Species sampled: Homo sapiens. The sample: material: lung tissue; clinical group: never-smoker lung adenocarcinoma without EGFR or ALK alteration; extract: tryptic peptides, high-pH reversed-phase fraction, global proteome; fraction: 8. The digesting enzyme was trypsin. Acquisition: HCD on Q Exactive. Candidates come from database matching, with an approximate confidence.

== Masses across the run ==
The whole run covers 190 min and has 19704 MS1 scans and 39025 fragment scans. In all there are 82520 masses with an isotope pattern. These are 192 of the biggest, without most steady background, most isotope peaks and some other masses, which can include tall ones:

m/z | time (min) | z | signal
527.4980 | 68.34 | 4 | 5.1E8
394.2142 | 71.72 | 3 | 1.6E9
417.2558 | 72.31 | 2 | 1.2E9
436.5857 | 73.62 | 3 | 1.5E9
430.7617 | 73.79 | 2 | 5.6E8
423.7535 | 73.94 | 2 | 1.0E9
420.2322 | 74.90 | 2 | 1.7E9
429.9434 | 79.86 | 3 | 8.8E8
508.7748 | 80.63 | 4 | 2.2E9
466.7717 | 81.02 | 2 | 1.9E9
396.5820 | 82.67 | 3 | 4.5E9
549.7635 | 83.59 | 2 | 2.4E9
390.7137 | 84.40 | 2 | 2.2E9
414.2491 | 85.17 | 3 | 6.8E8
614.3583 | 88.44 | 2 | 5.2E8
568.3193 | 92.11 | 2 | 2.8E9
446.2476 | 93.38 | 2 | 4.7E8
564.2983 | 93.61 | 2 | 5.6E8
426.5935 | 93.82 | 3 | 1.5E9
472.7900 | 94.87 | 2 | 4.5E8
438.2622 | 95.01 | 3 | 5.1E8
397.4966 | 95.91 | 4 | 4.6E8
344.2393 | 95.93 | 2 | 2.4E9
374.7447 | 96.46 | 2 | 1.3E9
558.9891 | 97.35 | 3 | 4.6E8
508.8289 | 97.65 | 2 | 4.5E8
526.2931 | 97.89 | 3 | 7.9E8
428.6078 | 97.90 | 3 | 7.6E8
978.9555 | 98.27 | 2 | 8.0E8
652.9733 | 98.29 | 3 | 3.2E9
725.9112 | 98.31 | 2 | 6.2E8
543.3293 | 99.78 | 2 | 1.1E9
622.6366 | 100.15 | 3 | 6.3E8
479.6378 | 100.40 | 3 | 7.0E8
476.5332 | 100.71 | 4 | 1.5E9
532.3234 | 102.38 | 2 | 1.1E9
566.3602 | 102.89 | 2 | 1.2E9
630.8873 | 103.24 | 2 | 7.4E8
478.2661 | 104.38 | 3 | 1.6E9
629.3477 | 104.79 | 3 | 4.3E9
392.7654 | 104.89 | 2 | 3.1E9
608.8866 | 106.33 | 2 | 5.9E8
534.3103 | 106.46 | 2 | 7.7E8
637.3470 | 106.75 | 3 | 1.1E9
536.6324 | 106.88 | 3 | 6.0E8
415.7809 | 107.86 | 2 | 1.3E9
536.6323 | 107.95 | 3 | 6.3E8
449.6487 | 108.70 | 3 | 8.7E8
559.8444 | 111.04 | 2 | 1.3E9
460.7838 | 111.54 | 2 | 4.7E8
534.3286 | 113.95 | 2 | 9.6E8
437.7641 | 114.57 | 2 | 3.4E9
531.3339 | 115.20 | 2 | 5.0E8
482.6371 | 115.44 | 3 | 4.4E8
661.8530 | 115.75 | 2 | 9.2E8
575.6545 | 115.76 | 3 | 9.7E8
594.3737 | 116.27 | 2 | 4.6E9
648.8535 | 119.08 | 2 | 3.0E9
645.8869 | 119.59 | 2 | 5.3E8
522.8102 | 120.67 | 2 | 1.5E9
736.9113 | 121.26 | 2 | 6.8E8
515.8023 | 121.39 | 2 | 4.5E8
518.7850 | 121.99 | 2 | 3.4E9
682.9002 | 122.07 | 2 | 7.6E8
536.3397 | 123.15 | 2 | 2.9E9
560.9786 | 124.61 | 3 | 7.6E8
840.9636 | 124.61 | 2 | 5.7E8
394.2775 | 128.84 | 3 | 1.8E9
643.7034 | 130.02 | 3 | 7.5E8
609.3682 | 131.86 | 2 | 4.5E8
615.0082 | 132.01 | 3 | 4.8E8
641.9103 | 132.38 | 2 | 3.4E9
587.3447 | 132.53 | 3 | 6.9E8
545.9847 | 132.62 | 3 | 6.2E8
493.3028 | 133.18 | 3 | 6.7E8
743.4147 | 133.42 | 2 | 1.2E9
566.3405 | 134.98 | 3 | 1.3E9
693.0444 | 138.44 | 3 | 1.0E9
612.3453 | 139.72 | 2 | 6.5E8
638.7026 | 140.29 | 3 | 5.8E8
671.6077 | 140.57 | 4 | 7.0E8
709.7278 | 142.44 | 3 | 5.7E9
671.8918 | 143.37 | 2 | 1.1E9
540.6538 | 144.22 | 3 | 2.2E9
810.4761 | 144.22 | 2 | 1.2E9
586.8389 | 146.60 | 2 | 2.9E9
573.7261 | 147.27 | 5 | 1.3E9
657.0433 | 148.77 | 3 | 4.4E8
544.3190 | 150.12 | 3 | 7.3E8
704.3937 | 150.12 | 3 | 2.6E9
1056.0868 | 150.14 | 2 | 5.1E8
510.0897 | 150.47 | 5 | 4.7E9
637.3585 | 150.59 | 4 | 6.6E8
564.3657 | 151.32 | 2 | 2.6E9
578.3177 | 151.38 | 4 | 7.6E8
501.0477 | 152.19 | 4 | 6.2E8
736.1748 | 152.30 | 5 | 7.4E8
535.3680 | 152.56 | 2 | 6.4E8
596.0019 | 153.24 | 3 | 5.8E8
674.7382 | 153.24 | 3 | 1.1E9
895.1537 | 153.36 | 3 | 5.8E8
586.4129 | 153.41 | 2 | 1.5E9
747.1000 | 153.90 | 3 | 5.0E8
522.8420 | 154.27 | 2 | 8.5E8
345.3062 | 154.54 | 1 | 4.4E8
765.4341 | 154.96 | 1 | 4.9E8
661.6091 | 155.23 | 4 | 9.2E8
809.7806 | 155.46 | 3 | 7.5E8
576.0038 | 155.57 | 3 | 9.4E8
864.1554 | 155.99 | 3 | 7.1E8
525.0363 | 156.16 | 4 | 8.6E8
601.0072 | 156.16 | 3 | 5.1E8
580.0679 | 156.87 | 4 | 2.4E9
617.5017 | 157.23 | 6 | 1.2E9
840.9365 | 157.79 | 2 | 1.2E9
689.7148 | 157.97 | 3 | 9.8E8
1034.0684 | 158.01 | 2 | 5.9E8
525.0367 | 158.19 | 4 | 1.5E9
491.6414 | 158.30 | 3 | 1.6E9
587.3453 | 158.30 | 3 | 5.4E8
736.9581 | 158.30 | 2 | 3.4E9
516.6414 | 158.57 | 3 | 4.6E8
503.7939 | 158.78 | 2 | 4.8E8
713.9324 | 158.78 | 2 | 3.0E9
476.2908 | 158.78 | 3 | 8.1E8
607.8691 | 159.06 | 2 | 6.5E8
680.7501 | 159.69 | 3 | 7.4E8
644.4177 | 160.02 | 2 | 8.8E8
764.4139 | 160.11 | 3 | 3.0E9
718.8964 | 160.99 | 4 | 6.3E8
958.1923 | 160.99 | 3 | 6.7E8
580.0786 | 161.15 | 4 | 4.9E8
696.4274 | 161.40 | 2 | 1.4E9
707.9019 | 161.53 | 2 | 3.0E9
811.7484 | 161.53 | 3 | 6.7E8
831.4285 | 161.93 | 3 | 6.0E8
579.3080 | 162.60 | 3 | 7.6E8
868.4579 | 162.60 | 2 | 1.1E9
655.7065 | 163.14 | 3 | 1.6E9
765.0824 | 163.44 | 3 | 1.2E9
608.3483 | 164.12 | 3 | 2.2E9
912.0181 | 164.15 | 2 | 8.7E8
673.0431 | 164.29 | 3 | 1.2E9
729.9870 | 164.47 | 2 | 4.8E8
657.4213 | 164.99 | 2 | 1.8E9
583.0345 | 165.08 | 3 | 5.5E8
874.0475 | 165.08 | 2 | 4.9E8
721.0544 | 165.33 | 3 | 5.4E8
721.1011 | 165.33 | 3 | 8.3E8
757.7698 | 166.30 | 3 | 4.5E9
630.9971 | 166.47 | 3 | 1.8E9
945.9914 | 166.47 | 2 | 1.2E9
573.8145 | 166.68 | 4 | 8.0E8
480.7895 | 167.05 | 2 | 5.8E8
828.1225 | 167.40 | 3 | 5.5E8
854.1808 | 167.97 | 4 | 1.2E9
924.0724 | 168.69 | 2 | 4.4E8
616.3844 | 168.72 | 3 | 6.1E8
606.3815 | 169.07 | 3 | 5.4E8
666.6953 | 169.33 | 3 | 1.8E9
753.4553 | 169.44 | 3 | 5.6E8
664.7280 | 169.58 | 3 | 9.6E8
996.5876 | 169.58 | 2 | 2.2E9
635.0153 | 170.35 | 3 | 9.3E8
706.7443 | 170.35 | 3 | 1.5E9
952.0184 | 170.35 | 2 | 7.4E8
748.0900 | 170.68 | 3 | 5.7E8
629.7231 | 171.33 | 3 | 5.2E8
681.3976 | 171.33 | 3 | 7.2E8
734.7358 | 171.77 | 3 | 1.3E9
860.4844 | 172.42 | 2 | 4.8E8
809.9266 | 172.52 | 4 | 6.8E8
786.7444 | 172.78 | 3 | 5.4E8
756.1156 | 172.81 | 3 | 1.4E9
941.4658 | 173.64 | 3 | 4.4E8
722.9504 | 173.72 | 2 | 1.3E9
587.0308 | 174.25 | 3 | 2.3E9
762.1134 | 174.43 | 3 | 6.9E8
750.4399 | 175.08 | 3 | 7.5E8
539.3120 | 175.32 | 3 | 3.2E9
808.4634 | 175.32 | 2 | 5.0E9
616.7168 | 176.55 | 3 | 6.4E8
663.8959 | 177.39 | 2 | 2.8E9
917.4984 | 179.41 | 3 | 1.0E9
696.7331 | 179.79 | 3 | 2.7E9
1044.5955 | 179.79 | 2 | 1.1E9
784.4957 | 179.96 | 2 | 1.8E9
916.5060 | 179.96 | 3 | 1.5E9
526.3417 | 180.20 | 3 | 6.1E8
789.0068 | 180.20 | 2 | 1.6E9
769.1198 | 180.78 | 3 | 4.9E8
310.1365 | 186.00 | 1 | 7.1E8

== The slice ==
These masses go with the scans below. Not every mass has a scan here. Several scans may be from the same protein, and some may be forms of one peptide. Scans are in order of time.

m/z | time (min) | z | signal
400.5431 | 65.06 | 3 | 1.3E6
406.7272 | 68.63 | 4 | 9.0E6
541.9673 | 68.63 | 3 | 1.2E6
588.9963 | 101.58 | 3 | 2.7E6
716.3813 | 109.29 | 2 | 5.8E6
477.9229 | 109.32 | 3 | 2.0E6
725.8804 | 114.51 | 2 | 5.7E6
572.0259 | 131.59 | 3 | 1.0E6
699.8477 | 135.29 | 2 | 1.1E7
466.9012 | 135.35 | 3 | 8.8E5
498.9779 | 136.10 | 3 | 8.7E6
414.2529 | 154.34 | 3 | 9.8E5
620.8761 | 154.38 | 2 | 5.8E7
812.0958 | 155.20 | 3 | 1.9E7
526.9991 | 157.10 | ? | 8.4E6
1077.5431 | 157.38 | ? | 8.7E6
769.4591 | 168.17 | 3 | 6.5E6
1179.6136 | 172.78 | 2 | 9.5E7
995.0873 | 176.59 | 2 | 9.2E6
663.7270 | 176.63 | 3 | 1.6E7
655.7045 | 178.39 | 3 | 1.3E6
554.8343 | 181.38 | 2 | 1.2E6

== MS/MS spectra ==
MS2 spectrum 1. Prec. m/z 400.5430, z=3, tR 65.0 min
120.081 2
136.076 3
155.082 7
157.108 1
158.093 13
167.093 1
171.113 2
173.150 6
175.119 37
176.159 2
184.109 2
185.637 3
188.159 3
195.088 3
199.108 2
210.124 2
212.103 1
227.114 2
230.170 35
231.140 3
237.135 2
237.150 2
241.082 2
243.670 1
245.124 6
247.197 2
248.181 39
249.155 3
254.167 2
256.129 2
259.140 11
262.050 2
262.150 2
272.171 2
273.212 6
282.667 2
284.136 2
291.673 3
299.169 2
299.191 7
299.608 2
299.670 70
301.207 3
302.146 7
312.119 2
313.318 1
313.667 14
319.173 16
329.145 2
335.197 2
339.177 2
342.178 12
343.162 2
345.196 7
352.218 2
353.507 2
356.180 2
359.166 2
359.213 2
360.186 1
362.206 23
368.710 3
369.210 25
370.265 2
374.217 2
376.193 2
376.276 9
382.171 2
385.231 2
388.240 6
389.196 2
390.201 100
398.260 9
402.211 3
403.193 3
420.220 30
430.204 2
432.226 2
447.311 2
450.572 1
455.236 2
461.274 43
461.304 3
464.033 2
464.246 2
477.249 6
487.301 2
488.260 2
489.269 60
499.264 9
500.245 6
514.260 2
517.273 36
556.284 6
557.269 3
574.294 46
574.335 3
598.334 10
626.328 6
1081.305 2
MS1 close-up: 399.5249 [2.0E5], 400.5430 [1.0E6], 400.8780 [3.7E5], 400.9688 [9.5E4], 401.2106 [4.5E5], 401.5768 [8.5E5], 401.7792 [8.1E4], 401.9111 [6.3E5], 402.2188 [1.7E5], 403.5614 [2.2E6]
Fragment ions: 175.12 is y1, 262.15 is y2, 319.17 is y3, 420.22 is y4, 517.27 is y5, 259.14 is y5²⁺, 574.29 is y6, 356.18 is y7²⁺, 390.20 is b1, 489.27 is b2, 626.33 is b3, 313.67 is b3²⁺, 342.18 is b4²⁺, 157.11 is y1-H2O, 158.09 is y1-NH3, 245.12 is y2-NH3, 302.15 is y3-NH3, 402.21 is y4-H2O, 403.19 is y4-NH3, 499.26 is y5-H2O, 500.25 is y5-NH3, 556.28 is y6-H2O, 557.27 is y6-NH3, 432.23 is b6-H2O²⁺, 362.21 is a1, 461.27 is a2, 598.33 is a3, 155.08 is int. GP, 167.09 is int. HG-CO, 171.11 is int. PT-CO, 195.09 is int. HG, 199.11 is int. PT, 237.14 is int. VH, 256.13 is int. GPT, 343.16 is int. PTGS, 230.17 is whole tag
Assignment: [+229.1629]-C[+57.0215]VHGPTGSR
Assignment confidence: 99%
Protein: Isoform 2 of Latent-transforming growth factor beta-binding protein 4 (LTBP4, Q8N2S1-2)

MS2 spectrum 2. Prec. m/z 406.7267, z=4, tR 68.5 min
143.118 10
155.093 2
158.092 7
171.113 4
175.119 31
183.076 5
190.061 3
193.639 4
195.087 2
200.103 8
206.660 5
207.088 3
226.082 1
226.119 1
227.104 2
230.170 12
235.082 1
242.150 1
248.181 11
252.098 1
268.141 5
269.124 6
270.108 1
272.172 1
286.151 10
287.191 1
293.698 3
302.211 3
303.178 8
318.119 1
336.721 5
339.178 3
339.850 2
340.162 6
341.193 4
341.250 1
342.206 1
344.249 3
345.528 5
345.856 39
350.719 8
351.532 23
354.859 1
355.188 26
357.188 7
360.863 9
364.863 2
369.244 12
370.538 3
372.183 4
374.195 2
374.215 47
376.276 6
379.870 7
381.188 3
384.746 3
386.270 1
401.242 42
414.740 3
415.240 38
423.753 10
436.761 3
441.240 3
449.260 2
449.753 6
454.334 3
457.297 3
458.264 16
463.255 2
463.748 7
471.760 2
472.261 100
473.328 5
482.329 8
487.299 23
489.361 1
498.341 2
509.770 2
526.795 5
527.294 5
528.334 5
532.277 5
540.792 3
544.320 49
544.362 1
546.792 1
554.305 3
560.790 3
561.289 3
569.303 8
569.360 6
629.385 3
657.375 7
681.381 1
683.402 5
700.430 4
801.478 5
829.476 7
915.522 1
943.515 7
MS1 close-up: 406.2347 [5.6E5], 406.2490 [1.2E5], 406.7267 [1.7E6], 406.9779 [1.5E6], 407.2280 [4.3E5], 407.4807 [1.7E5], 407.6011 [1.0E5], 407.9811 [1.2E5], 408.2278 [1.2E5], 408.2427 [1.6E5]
Fragment ions: 175.12 is y1, 303.18 is y2, 374.22 is y3, 487.30 is y4, 544.32 is y5, 681.38 is y6, 341.19 is y6²⁺, 386.27 is b1, 193.64 is b1²⁺, 293.70 is b3²⁺, 700.43 is b4, 350.72 is b4²⁺, 829.48 is b5, 415.24 is b5²⁺, 943.52 is b6, 472.26 is b6²⁺, 540.79 is b7²⁺, 360.86 is b7³⁺, 569.30 is b8²⁺, 379.87 is b8³⁺, 441.24 is b10³⁺, 158.09 is y1-NH3, 286.15 is y2-NH3, 357.19 is y3-NH3, 527.29 is y5-NH3, 482.33 is b2-NH3, 569.36 is b3-NH3, 683.40 is b4-NH3, 342.21 is b4-NH3²⁺, 463.26 is b6-H2O²⁺, 463.75 is b6-NH3²⁺, 532.28 is b7-NH3²⁺, 560.79 is b8-NH3²⁺, 801.48 is a5, 915.52 is a6, 143.12 is int. GI-CO, 171.11 is int. GI, 195.09 is int. HG, 200.10 is int. AQ, 242.15 is int. GIA, 230.17 is whole tag, 561.29 is b8-NH3²⁺ isotope
Assignment: [+229.1629]-RLSNENHGIAQR
Assignment confidence: 99%
Protein: Inter-alpha-trypsin inhibitor heavy chain H2 (ITIH2, P19823)

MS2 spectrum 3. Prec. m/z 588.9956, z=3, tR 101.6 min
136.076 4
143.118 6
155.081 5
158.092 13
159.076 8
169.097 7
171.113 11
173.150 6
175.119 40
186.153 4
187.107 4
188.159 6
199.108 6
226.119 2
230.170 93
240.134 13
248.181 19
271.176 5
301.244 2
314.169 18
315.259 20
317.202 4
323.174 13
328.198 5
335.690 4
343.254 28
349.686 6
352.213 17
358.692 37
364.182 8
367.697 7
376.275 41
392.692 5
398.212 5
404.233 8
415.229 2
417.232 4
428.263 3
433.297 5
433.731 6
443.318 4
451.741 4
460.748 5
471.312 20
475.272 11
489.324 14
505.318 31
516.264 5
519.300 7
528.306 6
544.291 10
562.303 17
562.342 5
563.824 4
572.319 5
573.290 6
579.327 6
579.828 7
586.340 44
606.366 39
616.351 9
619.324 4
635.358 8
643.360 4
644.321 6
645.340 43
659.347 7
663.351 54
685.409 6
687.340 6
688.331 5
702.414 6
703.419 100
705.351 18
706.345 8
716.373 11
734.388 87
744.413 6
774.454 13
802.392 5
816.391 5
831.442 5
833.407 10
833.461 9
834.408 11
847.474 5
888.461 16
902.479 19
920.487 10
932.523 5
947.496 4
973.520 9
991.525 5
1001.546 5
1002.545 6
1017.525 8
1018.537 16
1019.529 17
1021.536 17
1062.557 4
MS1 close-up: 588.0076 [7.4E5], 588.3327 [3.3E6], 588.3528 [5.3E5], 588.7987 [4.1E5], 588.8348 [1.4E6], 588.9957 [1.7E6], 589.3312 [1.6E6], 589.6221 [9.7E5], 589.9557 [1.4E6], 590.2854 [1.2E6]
Fragment ions: 376.28 is y1, 505.32 is y2, 606.37 is y3, 703.42 is y4, 352.21 is y4²⁺, 774.45 is y5, 932.52 is y7, 317.20 is b1, 404.23 is b2, 475.27 is b3, 562.30 is b4, 663.35 is b5, 734.39 is b6, 833.46 is b7, 920.49 is b8, 991.53 is b9, 1062.56 is b10, 685.41 is y4-H2O, 544.29 is b4-H2O, 645.34 is b5-H2O, 716.37 is b6-H2O, 902.48 is b8-H2O, 973.52 is b9-H2O, 635.36 is a5, 143.12 is int. AV-CO, 159.08 is int. SA, 169.10 is int. AP, 171.11 is int. AV, 187.11 is int. VS, 199.11 is int. PT, 240.13 is int. AAP, 230.17 is whole tag
Assignment: [+229.1629]-SSASTAVSAAPTEK[+229.1629]
Assignment confidence: 99%
Protein: Glucocorticoid receptor (NR3C1, P04150)

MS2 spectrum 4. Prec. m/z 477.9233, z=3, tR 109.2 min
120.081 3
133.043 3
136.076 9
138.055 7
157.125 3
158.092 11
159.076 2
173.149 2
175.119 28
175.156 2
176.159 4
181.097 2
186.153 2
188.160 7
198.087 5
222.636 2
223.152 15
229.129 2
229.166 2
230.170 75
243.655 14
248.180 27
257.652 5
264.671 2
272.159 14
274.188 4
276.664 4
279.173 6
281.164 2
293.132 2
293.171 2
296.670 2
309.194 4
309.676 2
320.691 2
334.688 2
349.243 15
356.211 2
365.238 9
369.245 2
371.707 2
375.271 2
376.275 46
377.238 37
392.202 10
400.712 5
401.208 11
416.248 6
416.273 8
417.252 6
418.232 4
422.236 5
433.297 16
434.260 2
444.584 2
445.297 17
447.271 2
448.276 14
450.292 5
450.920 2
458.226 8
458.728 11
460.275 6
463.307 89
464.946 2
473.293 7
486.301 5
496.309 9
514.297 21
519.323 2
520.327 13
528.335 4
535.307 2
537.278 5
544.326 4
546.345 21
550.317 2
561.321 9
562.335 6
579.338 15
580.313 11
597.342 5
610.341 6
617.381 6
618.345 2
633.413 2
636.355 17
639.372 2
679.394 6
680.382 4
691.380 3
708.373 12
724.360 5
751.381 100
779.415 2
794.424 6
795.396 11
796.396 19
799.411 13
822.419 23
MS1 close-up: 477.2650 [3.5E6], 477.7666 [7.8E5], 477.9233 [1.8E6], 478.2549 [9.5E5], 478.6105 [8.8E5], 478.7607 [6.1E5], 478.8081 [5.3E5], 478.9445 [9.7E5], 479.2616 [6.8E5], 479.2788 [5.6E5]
Fragment ions: 376.28 is y1, 463.31 is y2, 610.34 is y3, 377.24 is b1, 579.34 is b3, 636.36 is b4, 751.38 is b5, 822.42 is b6, 445.30 is y2-H2O, 223.15 is y2-H2O²⁺, 546.35 is y3-CH4SO, 296.67 is y3-H2O²⁺, 617.38 is y4-CH4SO, 460.28 is b2-H2O, 561.32 is b3-H2O, 618.35 is b4-H2O, 349.24 is a1, 450.29 is a2, 794.42 is a6, 159.08 is int. TG, 120.08 is imm F, 230.17 is whole tag
Assignment: [+229.1629]-FTTGDAM[+15.9949]SK[+229.1629]
Assignment confidence: 99%
Protein: Coactosin-like protein (COTL1, Q14019)

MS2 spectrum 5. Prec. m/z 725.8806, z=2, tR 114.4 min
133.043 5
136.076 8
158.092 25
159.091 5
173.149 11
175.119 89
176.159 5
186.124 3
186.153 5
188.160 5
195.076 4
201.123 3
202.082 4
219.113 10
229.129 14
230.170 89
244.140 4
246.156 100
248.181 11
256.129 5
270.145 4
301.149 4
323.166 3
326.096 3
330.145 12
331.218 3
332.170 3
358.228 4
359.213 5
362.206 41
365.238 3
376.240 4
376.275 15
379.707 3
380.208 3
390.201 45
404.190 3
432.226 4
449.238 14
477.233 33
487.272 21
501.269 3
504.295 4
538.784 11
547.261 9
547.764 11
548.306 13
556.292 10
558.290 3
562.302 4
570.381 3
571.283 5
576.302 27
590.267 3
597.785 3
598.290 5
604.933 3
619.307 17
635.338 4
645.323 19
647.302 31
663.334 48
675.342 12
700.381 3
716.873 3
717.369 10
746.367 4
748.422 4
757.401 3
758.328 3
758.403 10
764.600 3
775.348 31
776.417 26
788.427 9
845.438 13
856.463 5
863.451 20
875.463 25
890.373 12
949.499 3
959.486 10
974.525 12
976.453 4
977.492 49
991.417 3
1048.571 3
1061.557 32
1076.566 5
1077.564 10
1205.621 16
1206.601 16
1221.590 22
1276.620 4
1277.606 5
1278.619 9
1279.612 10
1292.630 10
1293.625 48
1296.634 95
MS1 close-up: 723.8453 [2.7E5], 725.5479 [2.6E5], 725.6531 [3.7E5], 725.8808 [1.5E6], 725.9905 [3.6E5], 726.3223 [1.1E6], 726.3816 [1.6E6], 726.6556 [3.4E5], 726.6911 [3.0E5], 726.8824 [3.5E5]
Fragment ions: 175.12 is y1, 246.16 is y2, 675.34 is y6, 788.43 is y7, 875.46 is y8, 974.53 is y9, 1061.56 is y10, 390.20 is b1, 477.23 is b2, 576.30 is b3, 663.33 is b4, 776.42 is b5, 863.45 is b6, 977.49 is b7, 1076.57 is b8, 158.09 is y1-NH3, 229.13 is y2-NH3, 571.28 is y5-NH3, 558.29 is b3-H2O, 645.32 is b4-H2O, 758.40 is b5-H2O, 845.44 is b6-H2O, 959.49 is b7-H2O, 362.21 is a1, 449.24 is a2, 548.31 is a3, 635.34 is a4, 748.42 is a5, 949.50 is a7, 1048.57 is a8, 716.87 is p-H2O²⁺, 717.37 is p-NH3²⁺, 201.12 is int. SL, 202.08 is int. SN, 301.15 is int. SNV, 133.04 is imm C(cam), 230.17 is whole tag
Assignment: [+229.1629]-C[+57.0215]SVSLSNVEAR
Assignment confidence: 99%
Protein: Cytosolic phospholipase A2 (PLA2G4A, P47712)

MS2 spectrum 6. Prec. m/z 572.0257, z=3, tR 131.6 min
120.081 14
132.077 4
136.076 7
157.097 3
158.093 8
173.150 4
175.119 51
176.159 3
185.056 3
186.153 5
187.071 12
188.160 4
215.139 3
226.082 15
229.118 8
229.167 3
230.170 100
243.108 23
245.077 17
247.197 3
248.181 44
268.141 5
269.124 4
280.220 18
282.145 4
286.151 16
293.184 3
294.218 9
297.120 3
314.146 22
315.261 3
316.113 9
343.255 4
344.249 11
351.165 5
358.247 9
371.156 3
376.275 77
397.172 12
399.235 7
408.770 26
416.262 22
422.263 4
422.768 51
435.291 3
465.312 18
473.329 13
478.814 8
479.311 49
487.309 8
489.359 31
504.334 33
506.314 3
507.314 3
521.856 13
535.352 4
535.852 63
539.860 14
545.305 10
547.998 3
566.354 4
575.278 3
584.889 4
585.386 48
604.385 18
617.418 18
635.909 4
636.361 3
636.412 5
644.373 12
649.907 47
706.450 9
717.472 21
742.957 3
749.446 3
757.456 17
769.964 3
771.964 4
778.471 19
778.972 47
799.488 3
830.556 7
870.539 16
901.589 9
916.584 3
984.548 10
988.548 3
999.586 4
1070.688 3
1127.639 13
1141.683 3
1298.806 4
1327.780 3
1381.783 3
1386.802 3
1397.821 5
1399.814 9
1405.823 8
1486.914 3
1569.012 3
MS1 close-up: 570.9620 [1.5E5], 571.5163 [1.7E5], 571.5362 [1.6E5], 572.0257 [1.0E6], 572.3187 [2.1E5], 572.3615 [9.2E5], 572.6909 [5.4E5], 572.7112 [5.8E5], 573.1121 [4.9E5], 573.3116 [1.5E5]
Fragment ions: 175.12 is y1, 416.26 is y3, 545.31 is y4, 644.37 is y5, 757.46 is y6, 870.54 is y7, 999.59 is y8, 1127.64 is y9, 294.22 is b1²⁺, 358.25 is b2²⁺, 422.77 is b3²⁺, 479.31 is b4²⁺, 1070.69 is b5, 535.85 is b5²⁺, 585.39 is b6²⁺, 1298.81 is b7, 649.91 is b7²⁺, 706.45 is b8²⁺, 158.09 is y1-NH3, 286.15 is y2-NH3, 399.24 is y3-NH3, 566.35 is p-NH3³⁺, 230.17 is whole tag
Assignment: [+229.1629]-K[+229.1629]QELLVEIQR
Assignment confidence: 99%
Protein: Cytohesin-2 (CYTH2, Q99418)

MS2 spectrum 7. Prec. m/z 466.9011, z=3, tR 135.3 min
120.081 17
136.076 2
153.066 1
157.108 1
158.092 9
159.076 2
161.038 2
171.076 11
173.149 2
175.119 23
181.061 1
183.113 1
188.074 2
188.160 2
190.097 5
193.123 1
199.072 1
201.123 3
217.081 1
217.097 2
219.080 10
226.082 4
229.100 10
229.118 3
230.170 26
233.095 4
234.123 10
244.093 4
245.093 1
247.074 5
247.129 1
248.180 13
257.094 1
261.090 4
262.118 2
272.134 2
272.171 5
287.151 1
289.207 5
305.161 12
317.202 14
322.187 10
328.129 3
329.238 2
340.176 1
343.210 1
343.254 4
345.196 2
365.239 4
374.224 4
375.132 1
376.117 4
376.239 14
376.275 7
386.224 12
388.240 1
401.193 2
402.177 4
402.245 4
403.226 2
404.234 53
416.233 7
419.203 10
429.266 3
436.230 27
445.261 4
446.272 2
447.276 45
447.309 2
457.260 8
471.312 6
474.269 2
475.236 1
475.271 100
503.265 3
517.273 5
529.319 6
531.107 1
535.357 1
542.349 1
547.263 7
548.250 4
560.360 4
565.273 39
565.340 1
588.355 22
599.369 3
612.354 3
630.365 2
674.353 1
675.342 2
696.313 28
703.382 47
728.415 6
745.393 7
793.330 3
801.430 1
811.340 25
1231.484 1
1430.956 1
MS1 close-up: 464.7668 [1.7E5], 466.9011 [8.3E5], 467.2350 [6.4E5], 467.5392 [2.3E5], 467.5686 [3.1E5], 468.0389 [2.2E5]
Fragment ions: 175.12 is y1, 322.19 is y2, 436.23 is y3, 565.27 is y4, 696.31 is y5, 811.34 is y6, 317.20 is b1, 404.23 is b2, 475.27 is b3, 588.36 is b4, 703.38 is b5, 157.11 is y1-H2O, 158.09 is y1-NH3, 305.16 is y2-NH3, 419.20 is y3-NH3, 547.26 is y4-H2O, 548.25 is y4-NH3, 793.33 is y6-H2O, 386.22 is b2-H2O, 457.26 is b3-H2O, 289.21 is a1, 376.24 is a2, 447.28 is a3, 560.36 is a4, 159.08 is int. SA, 201.12 is int. LD-CO, 219.08 is int. DM-CO, 226.08 is int. EN-H2O, 229.12 is int. LD, 233.10 is int. ME-CO, 234.12 is int. NF-CO, 244.09 is int. EN, 247.07 is int. DM, 261.09 is int. ME, 262.12 is int. NF, 375.13 is int. MEN, 376.12 is int. DME, 120.08 is imm F, 230.17 is whole tag
Assignment: [+229.1629]-SSALDMENFR
Assignment confidence: 99%
Protein: Inter-alpha-trypsin inhibitor heavy chain H2 (ITIH2, P19823)

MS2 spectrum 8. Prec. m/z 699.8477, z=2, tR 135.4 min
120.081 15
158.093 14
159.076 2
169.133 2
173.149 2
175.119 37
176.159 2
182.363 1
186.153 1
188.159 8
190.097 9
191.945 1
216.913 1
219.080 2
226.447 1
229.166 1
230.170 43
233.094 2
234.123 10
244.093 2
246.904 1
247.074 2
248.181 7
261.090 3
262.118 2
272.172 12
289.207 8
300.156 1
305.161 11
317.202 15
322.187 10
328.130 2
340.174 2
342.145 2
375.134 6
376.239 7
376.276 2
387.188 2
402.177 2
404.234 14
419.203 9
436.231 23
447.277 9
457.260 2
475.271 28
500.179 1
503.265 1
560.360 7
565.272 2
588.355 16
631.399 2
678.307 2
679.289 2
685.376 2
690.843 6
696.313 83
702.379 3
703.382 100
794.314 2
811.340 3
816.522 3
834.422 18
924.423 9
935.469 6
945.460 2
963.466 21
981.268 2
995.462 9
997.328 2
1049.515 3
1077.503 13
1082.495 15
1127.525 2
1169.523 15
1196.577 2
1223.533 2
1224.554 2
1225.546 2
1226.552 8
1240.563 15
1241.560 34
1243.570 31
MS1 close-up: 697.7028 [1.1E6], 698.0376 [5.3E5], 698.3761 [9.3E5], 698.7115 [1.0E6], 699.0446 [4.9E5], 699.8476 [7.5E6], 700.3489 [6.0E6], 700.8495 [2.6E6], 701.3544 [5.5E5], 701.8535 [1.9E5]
The same neutral mass as scan 7, at another charge and at about the same time. Shared peaks include scan 7's b4, b5, y1, y2, y3, y4, y5 and y6.
Fragment ions: 175.12 is y1, 322.19 is y2, 436.23 is y3, 565.27 is y4, 696.31 is y5, 811.34 is y6, 924.42 is y7, 995.46 is y8, 1082.50 is y9, 317.20 is b1, 404.23 is b2, 475.27 is b3, 588.36 is b4, 703.38 is b5, 834.42 is b6, 963.47 is b7, 1077.50 is b8, 158.09 is y1-NH3, 305.16 is y2-NH3, 419.20 is y3-NH3, 678.31 is y5-H2O, 679.29 is y5-NH3, 794.31 is y6-NH3, 457.26 is b3-H2O, 685.38 is b5-H2O, 945.46 is b7-H2O, 289.21 is a1, 376.24 is a2, 447.28 is a3, 560.36 is a4, 935.47 is a7, 1049.52 is a8, 690.84 is p-H2O²⁺, 159.08 is int. SA, 219.08 is int. DM-CO, 233.09 is int. ME-CO, 234.12 is int. NF-CO, 244.09 is int. EN, 247.07 is int. DM, 261.09 is int. ME, 262.12 is int. NF, 300.16 is int. ALD, 375.13 is int. MEN, 387.19 is int. SALD, 120.08 is imm F, 230.17 is whole tag
Assignment: [+229.1629]-SSALDMENFR
Assignment confidence: 99%
Protein: Inter-alpha-trypsin inhibitor heavy chain H2 (ITIH2, P19823)

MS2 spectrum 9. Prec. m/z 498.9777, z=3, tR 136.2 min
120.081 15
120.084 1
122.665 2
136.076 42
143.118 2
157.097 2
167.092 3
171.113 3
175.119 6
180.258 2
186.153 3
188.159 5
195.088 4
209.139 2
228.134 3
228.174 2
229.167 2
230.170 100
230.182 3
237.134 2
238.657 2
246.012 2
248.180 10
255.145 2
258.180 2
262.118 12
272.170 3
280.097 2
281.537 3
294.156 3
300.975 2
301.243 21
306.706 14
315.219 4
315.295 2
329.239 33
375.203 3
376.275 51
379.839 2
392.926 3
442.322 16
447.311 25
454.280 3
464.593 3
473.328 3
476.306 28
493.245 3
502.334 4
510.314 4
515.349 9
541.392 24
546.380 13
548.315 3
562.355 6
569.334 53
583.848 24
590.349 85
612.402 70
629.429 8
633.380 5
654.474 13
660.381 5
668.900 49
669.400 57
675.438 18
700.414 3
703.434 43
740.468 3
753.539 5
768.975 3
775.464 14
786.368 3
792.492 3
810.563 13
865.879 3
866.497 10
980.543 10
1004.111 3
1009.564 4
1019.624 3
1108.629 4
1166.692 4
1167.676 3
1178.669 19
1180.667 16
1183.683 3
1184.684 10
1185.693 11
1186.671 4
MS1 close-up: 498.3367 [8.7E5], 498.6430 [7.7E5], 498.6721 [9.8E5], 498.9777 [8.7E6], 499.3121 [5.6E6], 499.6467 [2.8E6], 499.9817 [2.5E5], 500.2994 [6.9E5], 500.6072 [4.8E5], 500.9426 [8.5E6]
Fragment ions: 376.28 is y1, 629.43 is y3, 315.22 is y3²⁺, 792.49 is y4, 1019.62 is y6, 510.31 is y6²⁺, 1166.69 is y7, 583.85 is y7²⁺, 329.24 is b1, 476.31 is b2, 590.35 is b3, 703.43 is b4, 866.50 is b5, 515.35 is y2-NH3, 258.18 is y2-NH3²⁺, 612.40 is y3-NH3, 306.71 is y3-NH3²⁺, 775.46 is y4-NH3, 301.24 is a1, 562.36 is a3, 675.44 is a4, 228.13 is int. NL, 262.12 is int. FN, 375.20 is int. FNL, 120.08 is imm F, 136.08 is imm Y, 230.17 is whole tag
Assignment: [+229.1629]-VFNLYPRK[+229.1629]
Assignment confidence: 99%
Protein: Dihydropyrimidinase-related protein 2 (DPYSL2, Q16555)

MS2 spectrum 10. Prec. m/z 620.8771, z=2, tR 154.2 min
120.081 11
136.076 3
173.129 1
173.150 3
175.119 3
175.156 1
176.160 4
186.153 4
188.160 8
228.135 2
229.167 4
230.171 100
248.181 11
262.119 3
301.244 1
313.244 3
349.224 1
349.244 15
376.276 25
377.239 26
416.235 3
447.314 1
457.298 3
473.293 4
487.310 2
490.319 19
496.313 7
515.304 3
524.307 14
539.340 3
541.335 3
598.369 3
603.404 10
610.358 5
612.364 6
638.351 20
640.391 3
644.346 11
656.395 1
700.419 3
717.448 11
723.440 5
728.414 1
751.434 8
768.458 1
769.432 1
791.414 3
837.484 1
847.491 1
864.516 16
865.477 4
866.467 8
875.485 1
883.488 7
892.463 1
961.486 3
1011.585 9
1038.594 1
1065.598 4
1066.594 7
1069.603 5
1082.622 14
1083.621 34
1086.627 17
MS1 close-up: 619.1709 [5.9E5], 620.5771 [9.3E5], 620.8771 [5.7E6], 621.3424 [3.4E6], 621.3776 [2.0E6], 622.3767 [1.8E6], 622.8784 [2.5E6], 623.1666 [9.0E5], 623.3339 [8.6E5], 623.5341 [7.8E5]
Fragment ions: 376.28 is y1, 447.31 is y2, 377.24 is b1, 524.31 is b2, 638.35 is b4, 349.24 is a1, 496.31 is a2, 610.36 is a4, 612.36 is p-NH3²⁺, 262.12 is int. FGG, 120.08 is imm F, 230.17 is whole tag
Assignment: [+229.1629]-FFGGRAK[+229.1629]
Assignment confidence: 90%
Protein: Potassium channel subfamily K member 5 (KCNK5, O95279)

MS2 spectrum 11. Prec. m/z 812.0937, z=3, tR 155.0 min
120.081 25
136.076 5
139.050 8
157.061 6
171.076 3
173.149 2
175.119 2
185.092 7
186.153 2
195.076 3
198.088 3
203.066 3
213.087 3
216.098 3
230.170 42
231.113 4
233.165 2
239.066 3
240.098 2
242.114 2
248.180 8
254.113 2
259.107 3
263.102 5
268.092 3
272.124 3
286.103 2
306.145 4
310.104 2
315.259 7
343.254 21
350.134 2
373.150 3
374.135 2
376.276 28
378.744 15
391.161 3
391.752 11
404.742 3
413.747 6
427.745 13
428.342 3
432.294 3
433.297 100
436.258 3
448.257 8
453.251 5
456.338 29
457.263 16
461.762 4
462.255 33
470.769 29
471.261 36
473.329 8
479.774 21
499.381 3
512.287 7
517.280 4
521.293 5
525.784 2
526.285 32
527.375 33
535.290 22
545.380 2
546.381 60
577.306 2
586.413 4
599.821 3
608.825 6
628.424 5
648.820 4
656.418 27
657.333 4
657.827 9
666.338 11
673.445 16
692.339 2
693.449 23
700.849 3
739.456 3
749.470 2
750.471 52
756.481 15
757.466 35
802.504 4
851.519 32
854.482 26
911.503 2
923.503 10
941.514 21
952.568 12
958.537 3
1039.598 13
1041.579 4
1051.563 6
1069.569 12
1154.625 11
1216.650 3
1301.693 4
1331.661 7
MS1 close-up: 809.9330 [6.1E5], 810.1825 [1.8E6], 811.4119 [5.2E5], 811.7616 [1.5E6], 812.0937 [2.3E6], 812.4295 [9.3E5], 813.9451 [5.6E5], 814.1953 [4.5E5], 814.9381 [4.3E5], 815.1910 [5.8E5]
Fragment ions: 376.28 is y1, 433.30 is y2, 546.38 is y3, 693.45 is y4, 750.47 is y5, 851.52 is y6, 952.57 is y7, 1039.60 is y8, 1154.63 is y9, 1301.69 is y10, 343.25 is b1, 456.34 is b2, 527.38 is b3, 656.42 is b4, 739.46 is b5-CH4SO, 854.48 is b6-CH4SO, 941.51 is b7-CH4SO, 1069.57 is b8-CH4SO, 1331.66 is b10-CH4SO, 315.26 is a1, 428.34 is a2, 499.38 is a3, 628.42 is a4, 198.09 is int. SQ-H2O, 203.07 is int. DS, 216.10 is int. SQ, 263.10 is int. FD, 306.15 is int. TGF, 350.13 is int. FDS, 391.16 is int. QFD, 120.08 is imm F, 230.17 is whole tag
Assignment: [+229.1629]-LLAEM[+15.9949]DSQFDSTTGFLGK[+229.1629]
Assignment confidence: 99%
Protein: BET1 homolog (BET1, O15155)

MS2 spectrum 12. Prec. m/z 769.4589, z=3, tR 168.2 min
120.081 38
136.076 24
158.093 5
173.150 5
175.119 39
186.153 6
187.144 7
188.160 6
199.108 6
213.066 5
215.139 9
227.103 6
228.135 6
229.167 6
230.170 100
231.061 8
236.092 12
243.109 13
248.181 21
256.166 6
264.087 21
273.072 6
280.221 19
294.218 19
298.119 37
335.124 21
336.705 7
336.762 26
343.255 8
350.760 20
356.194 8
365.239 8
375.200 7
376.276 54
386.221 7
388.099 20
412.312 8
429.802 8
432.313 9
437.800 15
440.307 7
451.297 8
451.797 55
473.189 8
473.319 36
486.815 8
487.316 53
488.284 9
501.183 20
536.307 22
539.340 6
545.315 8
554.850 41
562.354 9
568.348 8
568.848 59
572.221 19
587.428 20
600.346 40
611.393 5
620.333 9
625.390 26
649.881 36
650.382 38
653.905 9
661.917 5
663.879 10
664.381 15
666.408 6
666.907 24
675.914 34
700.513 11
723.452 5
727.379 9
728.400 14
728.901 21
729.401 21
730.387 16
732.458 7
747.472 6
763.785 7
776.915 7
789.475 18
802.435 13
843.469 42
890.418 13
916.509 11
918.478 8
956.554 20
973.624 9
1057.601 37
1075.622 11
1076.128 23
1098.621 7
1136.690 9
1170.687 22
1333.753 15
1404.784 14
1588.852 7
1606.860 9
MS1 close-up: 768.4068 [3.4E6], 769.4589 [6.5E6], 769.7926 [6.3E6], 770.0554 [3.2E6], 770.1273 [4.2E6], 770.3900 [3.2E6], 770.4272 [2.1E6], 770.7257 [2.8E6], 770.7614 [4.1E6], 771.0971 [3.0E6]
Fragment ions: 175.12 is y1, 375.20 is y3, 488.28 is y4, 843.47 is y7, 956.55 is y8, 1057.60 is y9, 1170.69 is y10, 1333.75 is y11, 1404.78 is y12, 1606.86 is y13, 587.43 is b1, 294.22 is b1²⁺, 700.51 is b2, 350.76 is b2²⁺, 451.80 is b3²⁺, 973.62 is b4, 487.32 is b4²⁺, 1136.69 is b5, 568.85 is b5²⁺, 625.39 is b6²⁺, 675.91 is b7²⁺, 732.46 is b8²⁺, 789.48 is b9²⁺, 158.09 is y1-NH3, 1588.85 is y13-H2O, 666.91 is b7-H2O²⁺, 723.45 is b8-H2O²⁺, 763.79 is p-NH3³⁺, 356.19 is int. INQ, 136.08 is imm Y, 230.17 is whole tag
Assignment: [+229.1629]-K[+229.1629]LW[+15.9949]AYLTINQLLAER
Assignment confidence: 90%
Protein: Inter-alpha-trypsin inhibitor heavy chain H2 (ITIH2, P19823)

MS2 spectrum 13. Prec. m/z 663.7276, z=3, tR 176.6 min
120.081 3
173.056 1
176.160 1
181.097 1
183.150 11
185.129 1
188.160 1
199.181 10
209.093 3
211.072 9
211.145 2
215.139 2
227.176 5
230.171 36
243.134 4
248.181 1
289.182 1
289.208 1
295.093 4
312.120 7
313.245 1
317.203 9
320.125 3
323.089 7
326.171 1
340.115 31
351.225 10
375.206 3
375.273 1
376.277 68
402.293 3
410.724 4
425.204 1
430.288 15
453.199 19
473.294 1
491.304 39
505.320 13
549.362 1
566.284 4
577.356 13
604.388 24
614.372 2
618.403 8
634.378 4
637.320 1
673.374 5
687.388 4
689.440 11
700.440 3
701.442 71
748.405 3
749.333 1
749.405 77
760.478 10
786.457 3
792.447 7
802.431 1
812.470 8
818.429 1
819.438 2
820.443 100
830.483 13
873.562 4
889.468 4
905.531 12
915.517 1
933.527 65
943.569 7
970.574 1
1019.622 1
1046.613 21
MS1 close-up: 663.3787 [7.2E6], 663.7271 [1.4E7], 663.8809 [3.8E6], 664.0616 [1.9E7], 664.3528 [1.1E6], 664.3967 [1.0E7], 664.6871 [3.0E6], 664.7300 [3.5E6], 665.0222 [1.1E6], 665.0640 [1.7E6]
Fragment ions: 376.28 is y1, 491.30 is y2, 604.39 is y3, 701.44 is y4, 351.23 is y4²⁺, 830.48 is y5, 943.57 is y6, 317.20 is b1, 430.29 is b2, 577.36 is b3, 634.38 is b4, 749.41 is b5, 820.44 is b6, 933.53 is b7, 1046.61 is b8, 473.29 is y2-H2O, 812.47 is y5-H2O, 802.43 is b6-H2O, 915.52 is b7-H2O, 289.21 is a1, 402.29 is a2, 549.36 is a3, 792.45 is a6, 905.53 is a7, 173.06 is int. GD, 183.15 is int. PL-CO, 185.13 is int. AL, 199.18 is int. LL-CO, 211.15 is int. PL, 215.14 is int. IE-CO, 227.18 is int. LL, 243.13 is int. IE, 320.13 is int. FGD, 326.17 is int. PLD, 120.08 is imm F, 230.17 is whole tag
Assignment: [+229.1629]-SIFGDALLIEPLDK[+229.1629]
Assignment confidence: 99%
Protein: 1-phosphatidylinositol 4,5-bisphosphate phosphodiesterase beta-3 (PLCB3, Q01970)

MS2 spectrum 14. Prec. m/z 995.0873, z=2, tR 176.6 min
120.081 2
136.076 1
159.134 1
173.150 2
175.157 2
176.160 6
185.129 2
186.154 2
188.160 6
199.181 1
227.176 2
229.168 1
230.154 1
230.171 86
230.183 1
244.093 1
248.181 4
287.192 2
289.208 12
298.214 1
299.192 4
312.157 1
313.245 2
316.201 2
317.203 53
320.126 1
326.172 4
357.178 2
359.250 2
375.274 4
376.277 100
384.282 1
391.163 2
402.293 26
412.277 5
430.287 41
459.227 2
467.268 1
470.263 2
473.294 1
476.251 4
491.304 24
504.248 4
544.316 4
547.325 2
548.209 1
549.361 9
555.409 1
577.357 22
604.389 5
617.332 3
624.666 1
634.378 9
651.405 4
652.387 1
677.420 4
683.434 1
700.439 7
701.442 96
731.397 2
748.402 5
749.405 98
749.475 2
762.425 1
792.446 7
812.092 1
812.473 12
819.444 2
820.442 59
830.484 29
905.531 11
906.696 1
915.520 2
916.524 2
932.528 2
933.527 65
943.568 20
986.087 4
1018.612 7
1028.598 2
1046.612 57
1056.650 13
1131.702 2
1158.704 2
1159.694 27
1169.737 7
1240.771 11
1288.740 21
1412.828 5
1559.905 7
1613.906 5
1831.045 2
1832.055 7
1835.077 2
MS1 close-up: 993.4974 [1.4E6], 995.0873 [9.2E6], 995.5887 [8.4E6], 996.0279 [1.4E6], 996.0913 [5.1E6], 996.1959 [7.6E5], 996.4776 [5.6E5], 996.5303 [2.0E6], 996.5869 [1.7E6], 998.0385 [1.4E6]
The same neutral mass as scan 13, in a different charge state and at about the same time. The peaks in common include that scan's b7, b8, y1, y2, y3, y4, y5 and y6.
Fragment ions: 376.28 is y1, 491.30 is y2, 604.39 is y3, 701.44 is y4, 830.48 is y5, 943.57 is y6, 1056.65 is y7, 1169.74 is y8, 1240.77 is y9, 1412.83 is y11, 1559.91 is y12, 317.20 is b1, 430.29 is b2, 577.36 is b3, 634.38 is b4, 749.41 is b5, 820.44 is b6, 933.53 is b7, 1046.61 is b8, 1159.69 is b9, 1288.74 is b10, 1613.91 is b13, 359.25 is y1-NH3, 473.29 is y2-H2O, 683.43 is y4-H2O, 812.47 is y5-H2O, 412.28 is b2-H2O, 731.40 is b5-H2O, 915.52 is b7-H2O, 1028.60 is b8-H2O, 289.21 is a1, 402.29 is a2, 549.36 is a3, 792.45 is a6, 905.53 is a7, 1018.61 is a8, 1131.70 is a9, 986.09 is p-H2O²⁺, 185.13 is int. AL, 199.18 is int. LL-CO, 227.18 is int. LL, 244.09 is int. GDA, 298.21 is int. ALL, 320.13 is int. FGD, 326.17 is int. PLD, 357.18 is int. GDAL, 391.16 is int. FGDA, 120.08 is imm F, 230.17 is whole tag, 916.52 is b7-H2O isotope
Assignment: [+229.1629]-SIFGDALLIEPLDK[+229.1629]
Assignment confidence: 99%
Protein: 1-phosphatidylinositol 4,5-bisphosphate phosphodiesterase beta-3 (PLCB3, Q01970)

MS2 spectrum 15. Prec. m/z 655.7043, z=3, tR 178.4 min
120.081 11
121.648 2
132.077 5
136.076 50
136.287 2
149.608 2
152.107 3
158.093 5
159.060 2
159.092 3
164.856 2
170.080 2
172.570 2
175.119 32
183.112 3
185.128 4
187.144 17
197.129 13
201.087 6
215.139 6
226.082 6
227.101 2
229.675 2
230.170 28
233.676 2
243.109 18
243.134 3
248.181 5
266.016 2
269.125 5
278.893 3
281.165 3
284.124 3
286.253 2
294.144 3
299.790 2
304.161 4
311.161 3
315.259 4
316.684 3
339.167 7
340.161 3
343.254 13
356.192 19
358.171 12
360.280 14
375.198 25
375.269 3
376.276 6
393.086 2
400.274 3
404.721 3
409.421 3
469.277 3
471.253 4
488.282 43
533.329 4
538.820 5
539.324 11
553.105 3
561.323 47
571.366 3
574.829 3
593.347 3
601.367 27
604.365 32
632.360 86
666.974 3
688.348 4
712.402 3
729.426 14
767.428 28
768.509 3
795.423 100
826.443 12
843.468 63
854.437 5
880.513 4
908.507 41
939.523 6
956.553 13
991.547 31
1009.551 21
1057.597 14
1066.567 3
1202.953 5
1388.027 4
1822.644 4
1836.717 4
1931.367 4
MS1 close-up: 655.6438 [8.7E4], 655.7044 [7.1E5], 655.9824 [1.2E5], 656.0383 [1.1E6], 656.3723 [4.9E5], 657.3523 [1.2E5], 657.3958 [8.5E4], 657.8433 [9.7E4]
Compared with scan 12, the neutral mass is about 341.26 Da lighter. Recurring here: that scan's y1, y3, y4, y7, y8 and y9. Moved by the same mass: scan 12's b4 to 632.36 (b3 here), b5 to 795.42 (b4 here).
Fragment ions: 175.12 is y1, 304.16 is y2, 375.20 is y3, 488.28 is y4, 601.37 is y5, 729.43 is y6, 843.47 is y7, 956.55 is y8, 1057.60 is y9, 343.25 is b1, 561.32 is b2, 632.36 is b3, 795.42 is b4, 908.51 is b5, 1009.55 is b6, 158.09 is y1-NH3, 358.17 is y3-NH3, 471.25 is y4-NH3, 712.40 is y6-NH3, 826.44 is y7-NH3, 939.52 is y8-NH3, 991.55 is b6-H2O, 315.26 is a1, 533.33 is a2, 604.37 is a3, 767.43 is a4, 880.51 is a5, 185.13 is int. LA, 187.14 is int. LT-CO, 197.13 is int. LT-H2O, 201.09 is int. AE, 215.14 is int. LT, 243.11 is int. NQ, 356.19 is int. INQ, 469.28 is int. INQL, 136.08 is imm Y, 159.09 is imm W, 230.17 is whole tag
Assignment: [+229.1629]-LW[+31.9898]AYLTINQLLAER
Assignment confidence: 90%
Protein: Inter-alpha-trypsin inhibitor heavy chain H2 (ITIH2, P19823)

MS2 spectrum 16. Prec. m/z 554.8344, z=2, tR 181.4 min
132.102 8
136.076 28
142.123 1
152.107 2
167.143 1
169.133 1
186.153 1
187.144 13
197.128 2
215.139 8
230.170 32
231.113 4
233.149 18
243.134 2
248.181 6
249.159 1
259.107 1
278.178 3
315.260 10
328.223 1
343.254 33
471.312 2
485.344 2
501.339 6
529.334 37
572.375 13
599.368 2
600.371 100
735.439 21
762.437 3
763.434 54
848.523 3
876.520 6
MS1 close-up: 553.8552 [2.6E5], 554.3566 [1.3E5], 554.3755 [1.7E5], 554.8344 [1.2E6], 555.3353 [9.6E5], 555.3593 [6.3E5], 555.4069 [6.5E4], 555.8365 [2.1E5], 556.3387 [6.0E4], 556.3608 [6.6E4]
Fragment ions: 132.10 is y1, 233.15 is y2, 343.25 is b1, 529.33 is b2, 600.37 is b3, 763.43 is b4, 876.52 is b5, 215.14 is y2-H2O, 328.22 is y3-H2O, 315.26 is a1, 501.34 is a2, 572.38 is a3, 735.44 is a4, 848.52 is a5, 136.08 is imm Y, 230.17 is whole tag
Assignment: [+229.1629]-LWAYLTI
Assignment confidence: 99%
Protein: Inter-alpha-trypsin inhibitor heavy chain H2 (ITIH2, P19823) (or a close relative)

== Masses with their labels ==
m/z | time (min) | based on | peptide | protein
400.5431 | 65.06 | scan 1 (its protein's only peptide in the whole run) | [+229.1629]-C[+57.0215]VHGPTGSR | LTBP4 (rests on one peptide)
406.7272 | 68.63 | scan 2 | [+229.1629]-RLSNENHGIAQR | ITIH2
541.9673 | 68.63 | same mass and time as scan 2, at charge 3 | [+229.1629]-RLSNENHGIAQR | ITIH2
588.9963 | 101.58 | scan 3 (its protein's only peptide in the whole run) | [+229.1629]-SSASTAVSAAPTEK[+229.1629] | NR3C1 (rests on one peptide)
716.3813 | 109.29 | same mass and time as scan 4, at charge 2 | [+229.1629]-FTTGDAM[+15.9949]SK[+229.1629] | COTL1
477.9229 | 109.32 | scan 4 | [+229.1629]-FTTGDAM[+15.9949]SK[+229.1629] | COTL1
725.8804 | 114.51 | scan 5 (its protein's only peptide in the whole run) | [+229.1629]-C[+57.0215]SVSLSNVEAR | PLA2G4A (rests on one peptide)
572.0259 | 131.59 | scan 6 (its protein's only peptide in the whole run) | [+229.1629]-K[+229.1629]QELLVEIQR | CYTH2 (rests on one peptide)
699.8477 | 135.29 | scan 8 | [+229.1629]-SSALDMENFR | ITIH2
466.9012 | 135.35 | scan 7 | [+229.1629]-SSALDMENFR | ITIH2
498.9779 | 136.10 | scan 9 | [+229.1629]-VFNLYPRK[+229.1629] | DPYSL2
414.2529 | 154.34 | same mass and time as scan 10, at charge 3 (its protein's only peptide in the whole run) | [+229.1629]-FFGGRAK[+229.1629] | KCNK5 (rests on one peptide)
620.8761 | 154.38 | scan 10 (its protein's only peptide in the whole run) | [+229.1629]-FFGGRAK[+229.1629] | KCNK5 (rests on one peptide)
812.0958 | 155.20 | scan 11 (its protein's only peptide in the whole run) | [+229.1629]-LLAEM[+15.9949]DSQFDSTTGFLGK[+229.1629] | BET1 (rests on one peptide)
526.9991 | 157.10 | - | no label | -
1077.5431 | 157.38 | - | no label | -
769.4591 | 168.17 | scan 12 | [+229.1629]-K[+229.1629]LW[+15.9949]AYLTINQLLAER | ITIH2
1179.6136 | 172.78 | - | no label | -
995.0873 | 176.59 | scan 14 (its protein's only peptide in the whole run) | [+229.1629]-SIFGDALLIEPLDK[+229.1629] | PLCB3 (rests on one peptide)
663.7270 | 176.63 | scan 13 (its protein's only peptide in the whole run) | [+229.1629]-SIFGDALLIEPLDK[+229.1629] | PLCB3 (rests on one peptide)
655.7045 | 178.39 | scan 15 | [+229.1629]-LW[+31.9898]AYLTINQLLAER | ITIH2
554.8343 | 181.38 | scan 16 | [+229.1629]-LWAYLTI | ITIH2 (or a close relative)

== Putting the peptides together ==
- Scans 2, 7, 8, 12, 15 and 16: 5 peptides of Inter-alpha-trypsin inhibitor heavy chain H2 (ITIH2, P19823). These scans cover residues 157-166, 464-475 and 582-596 of its 946 residues. 1 of the peptides could also come from a close relative.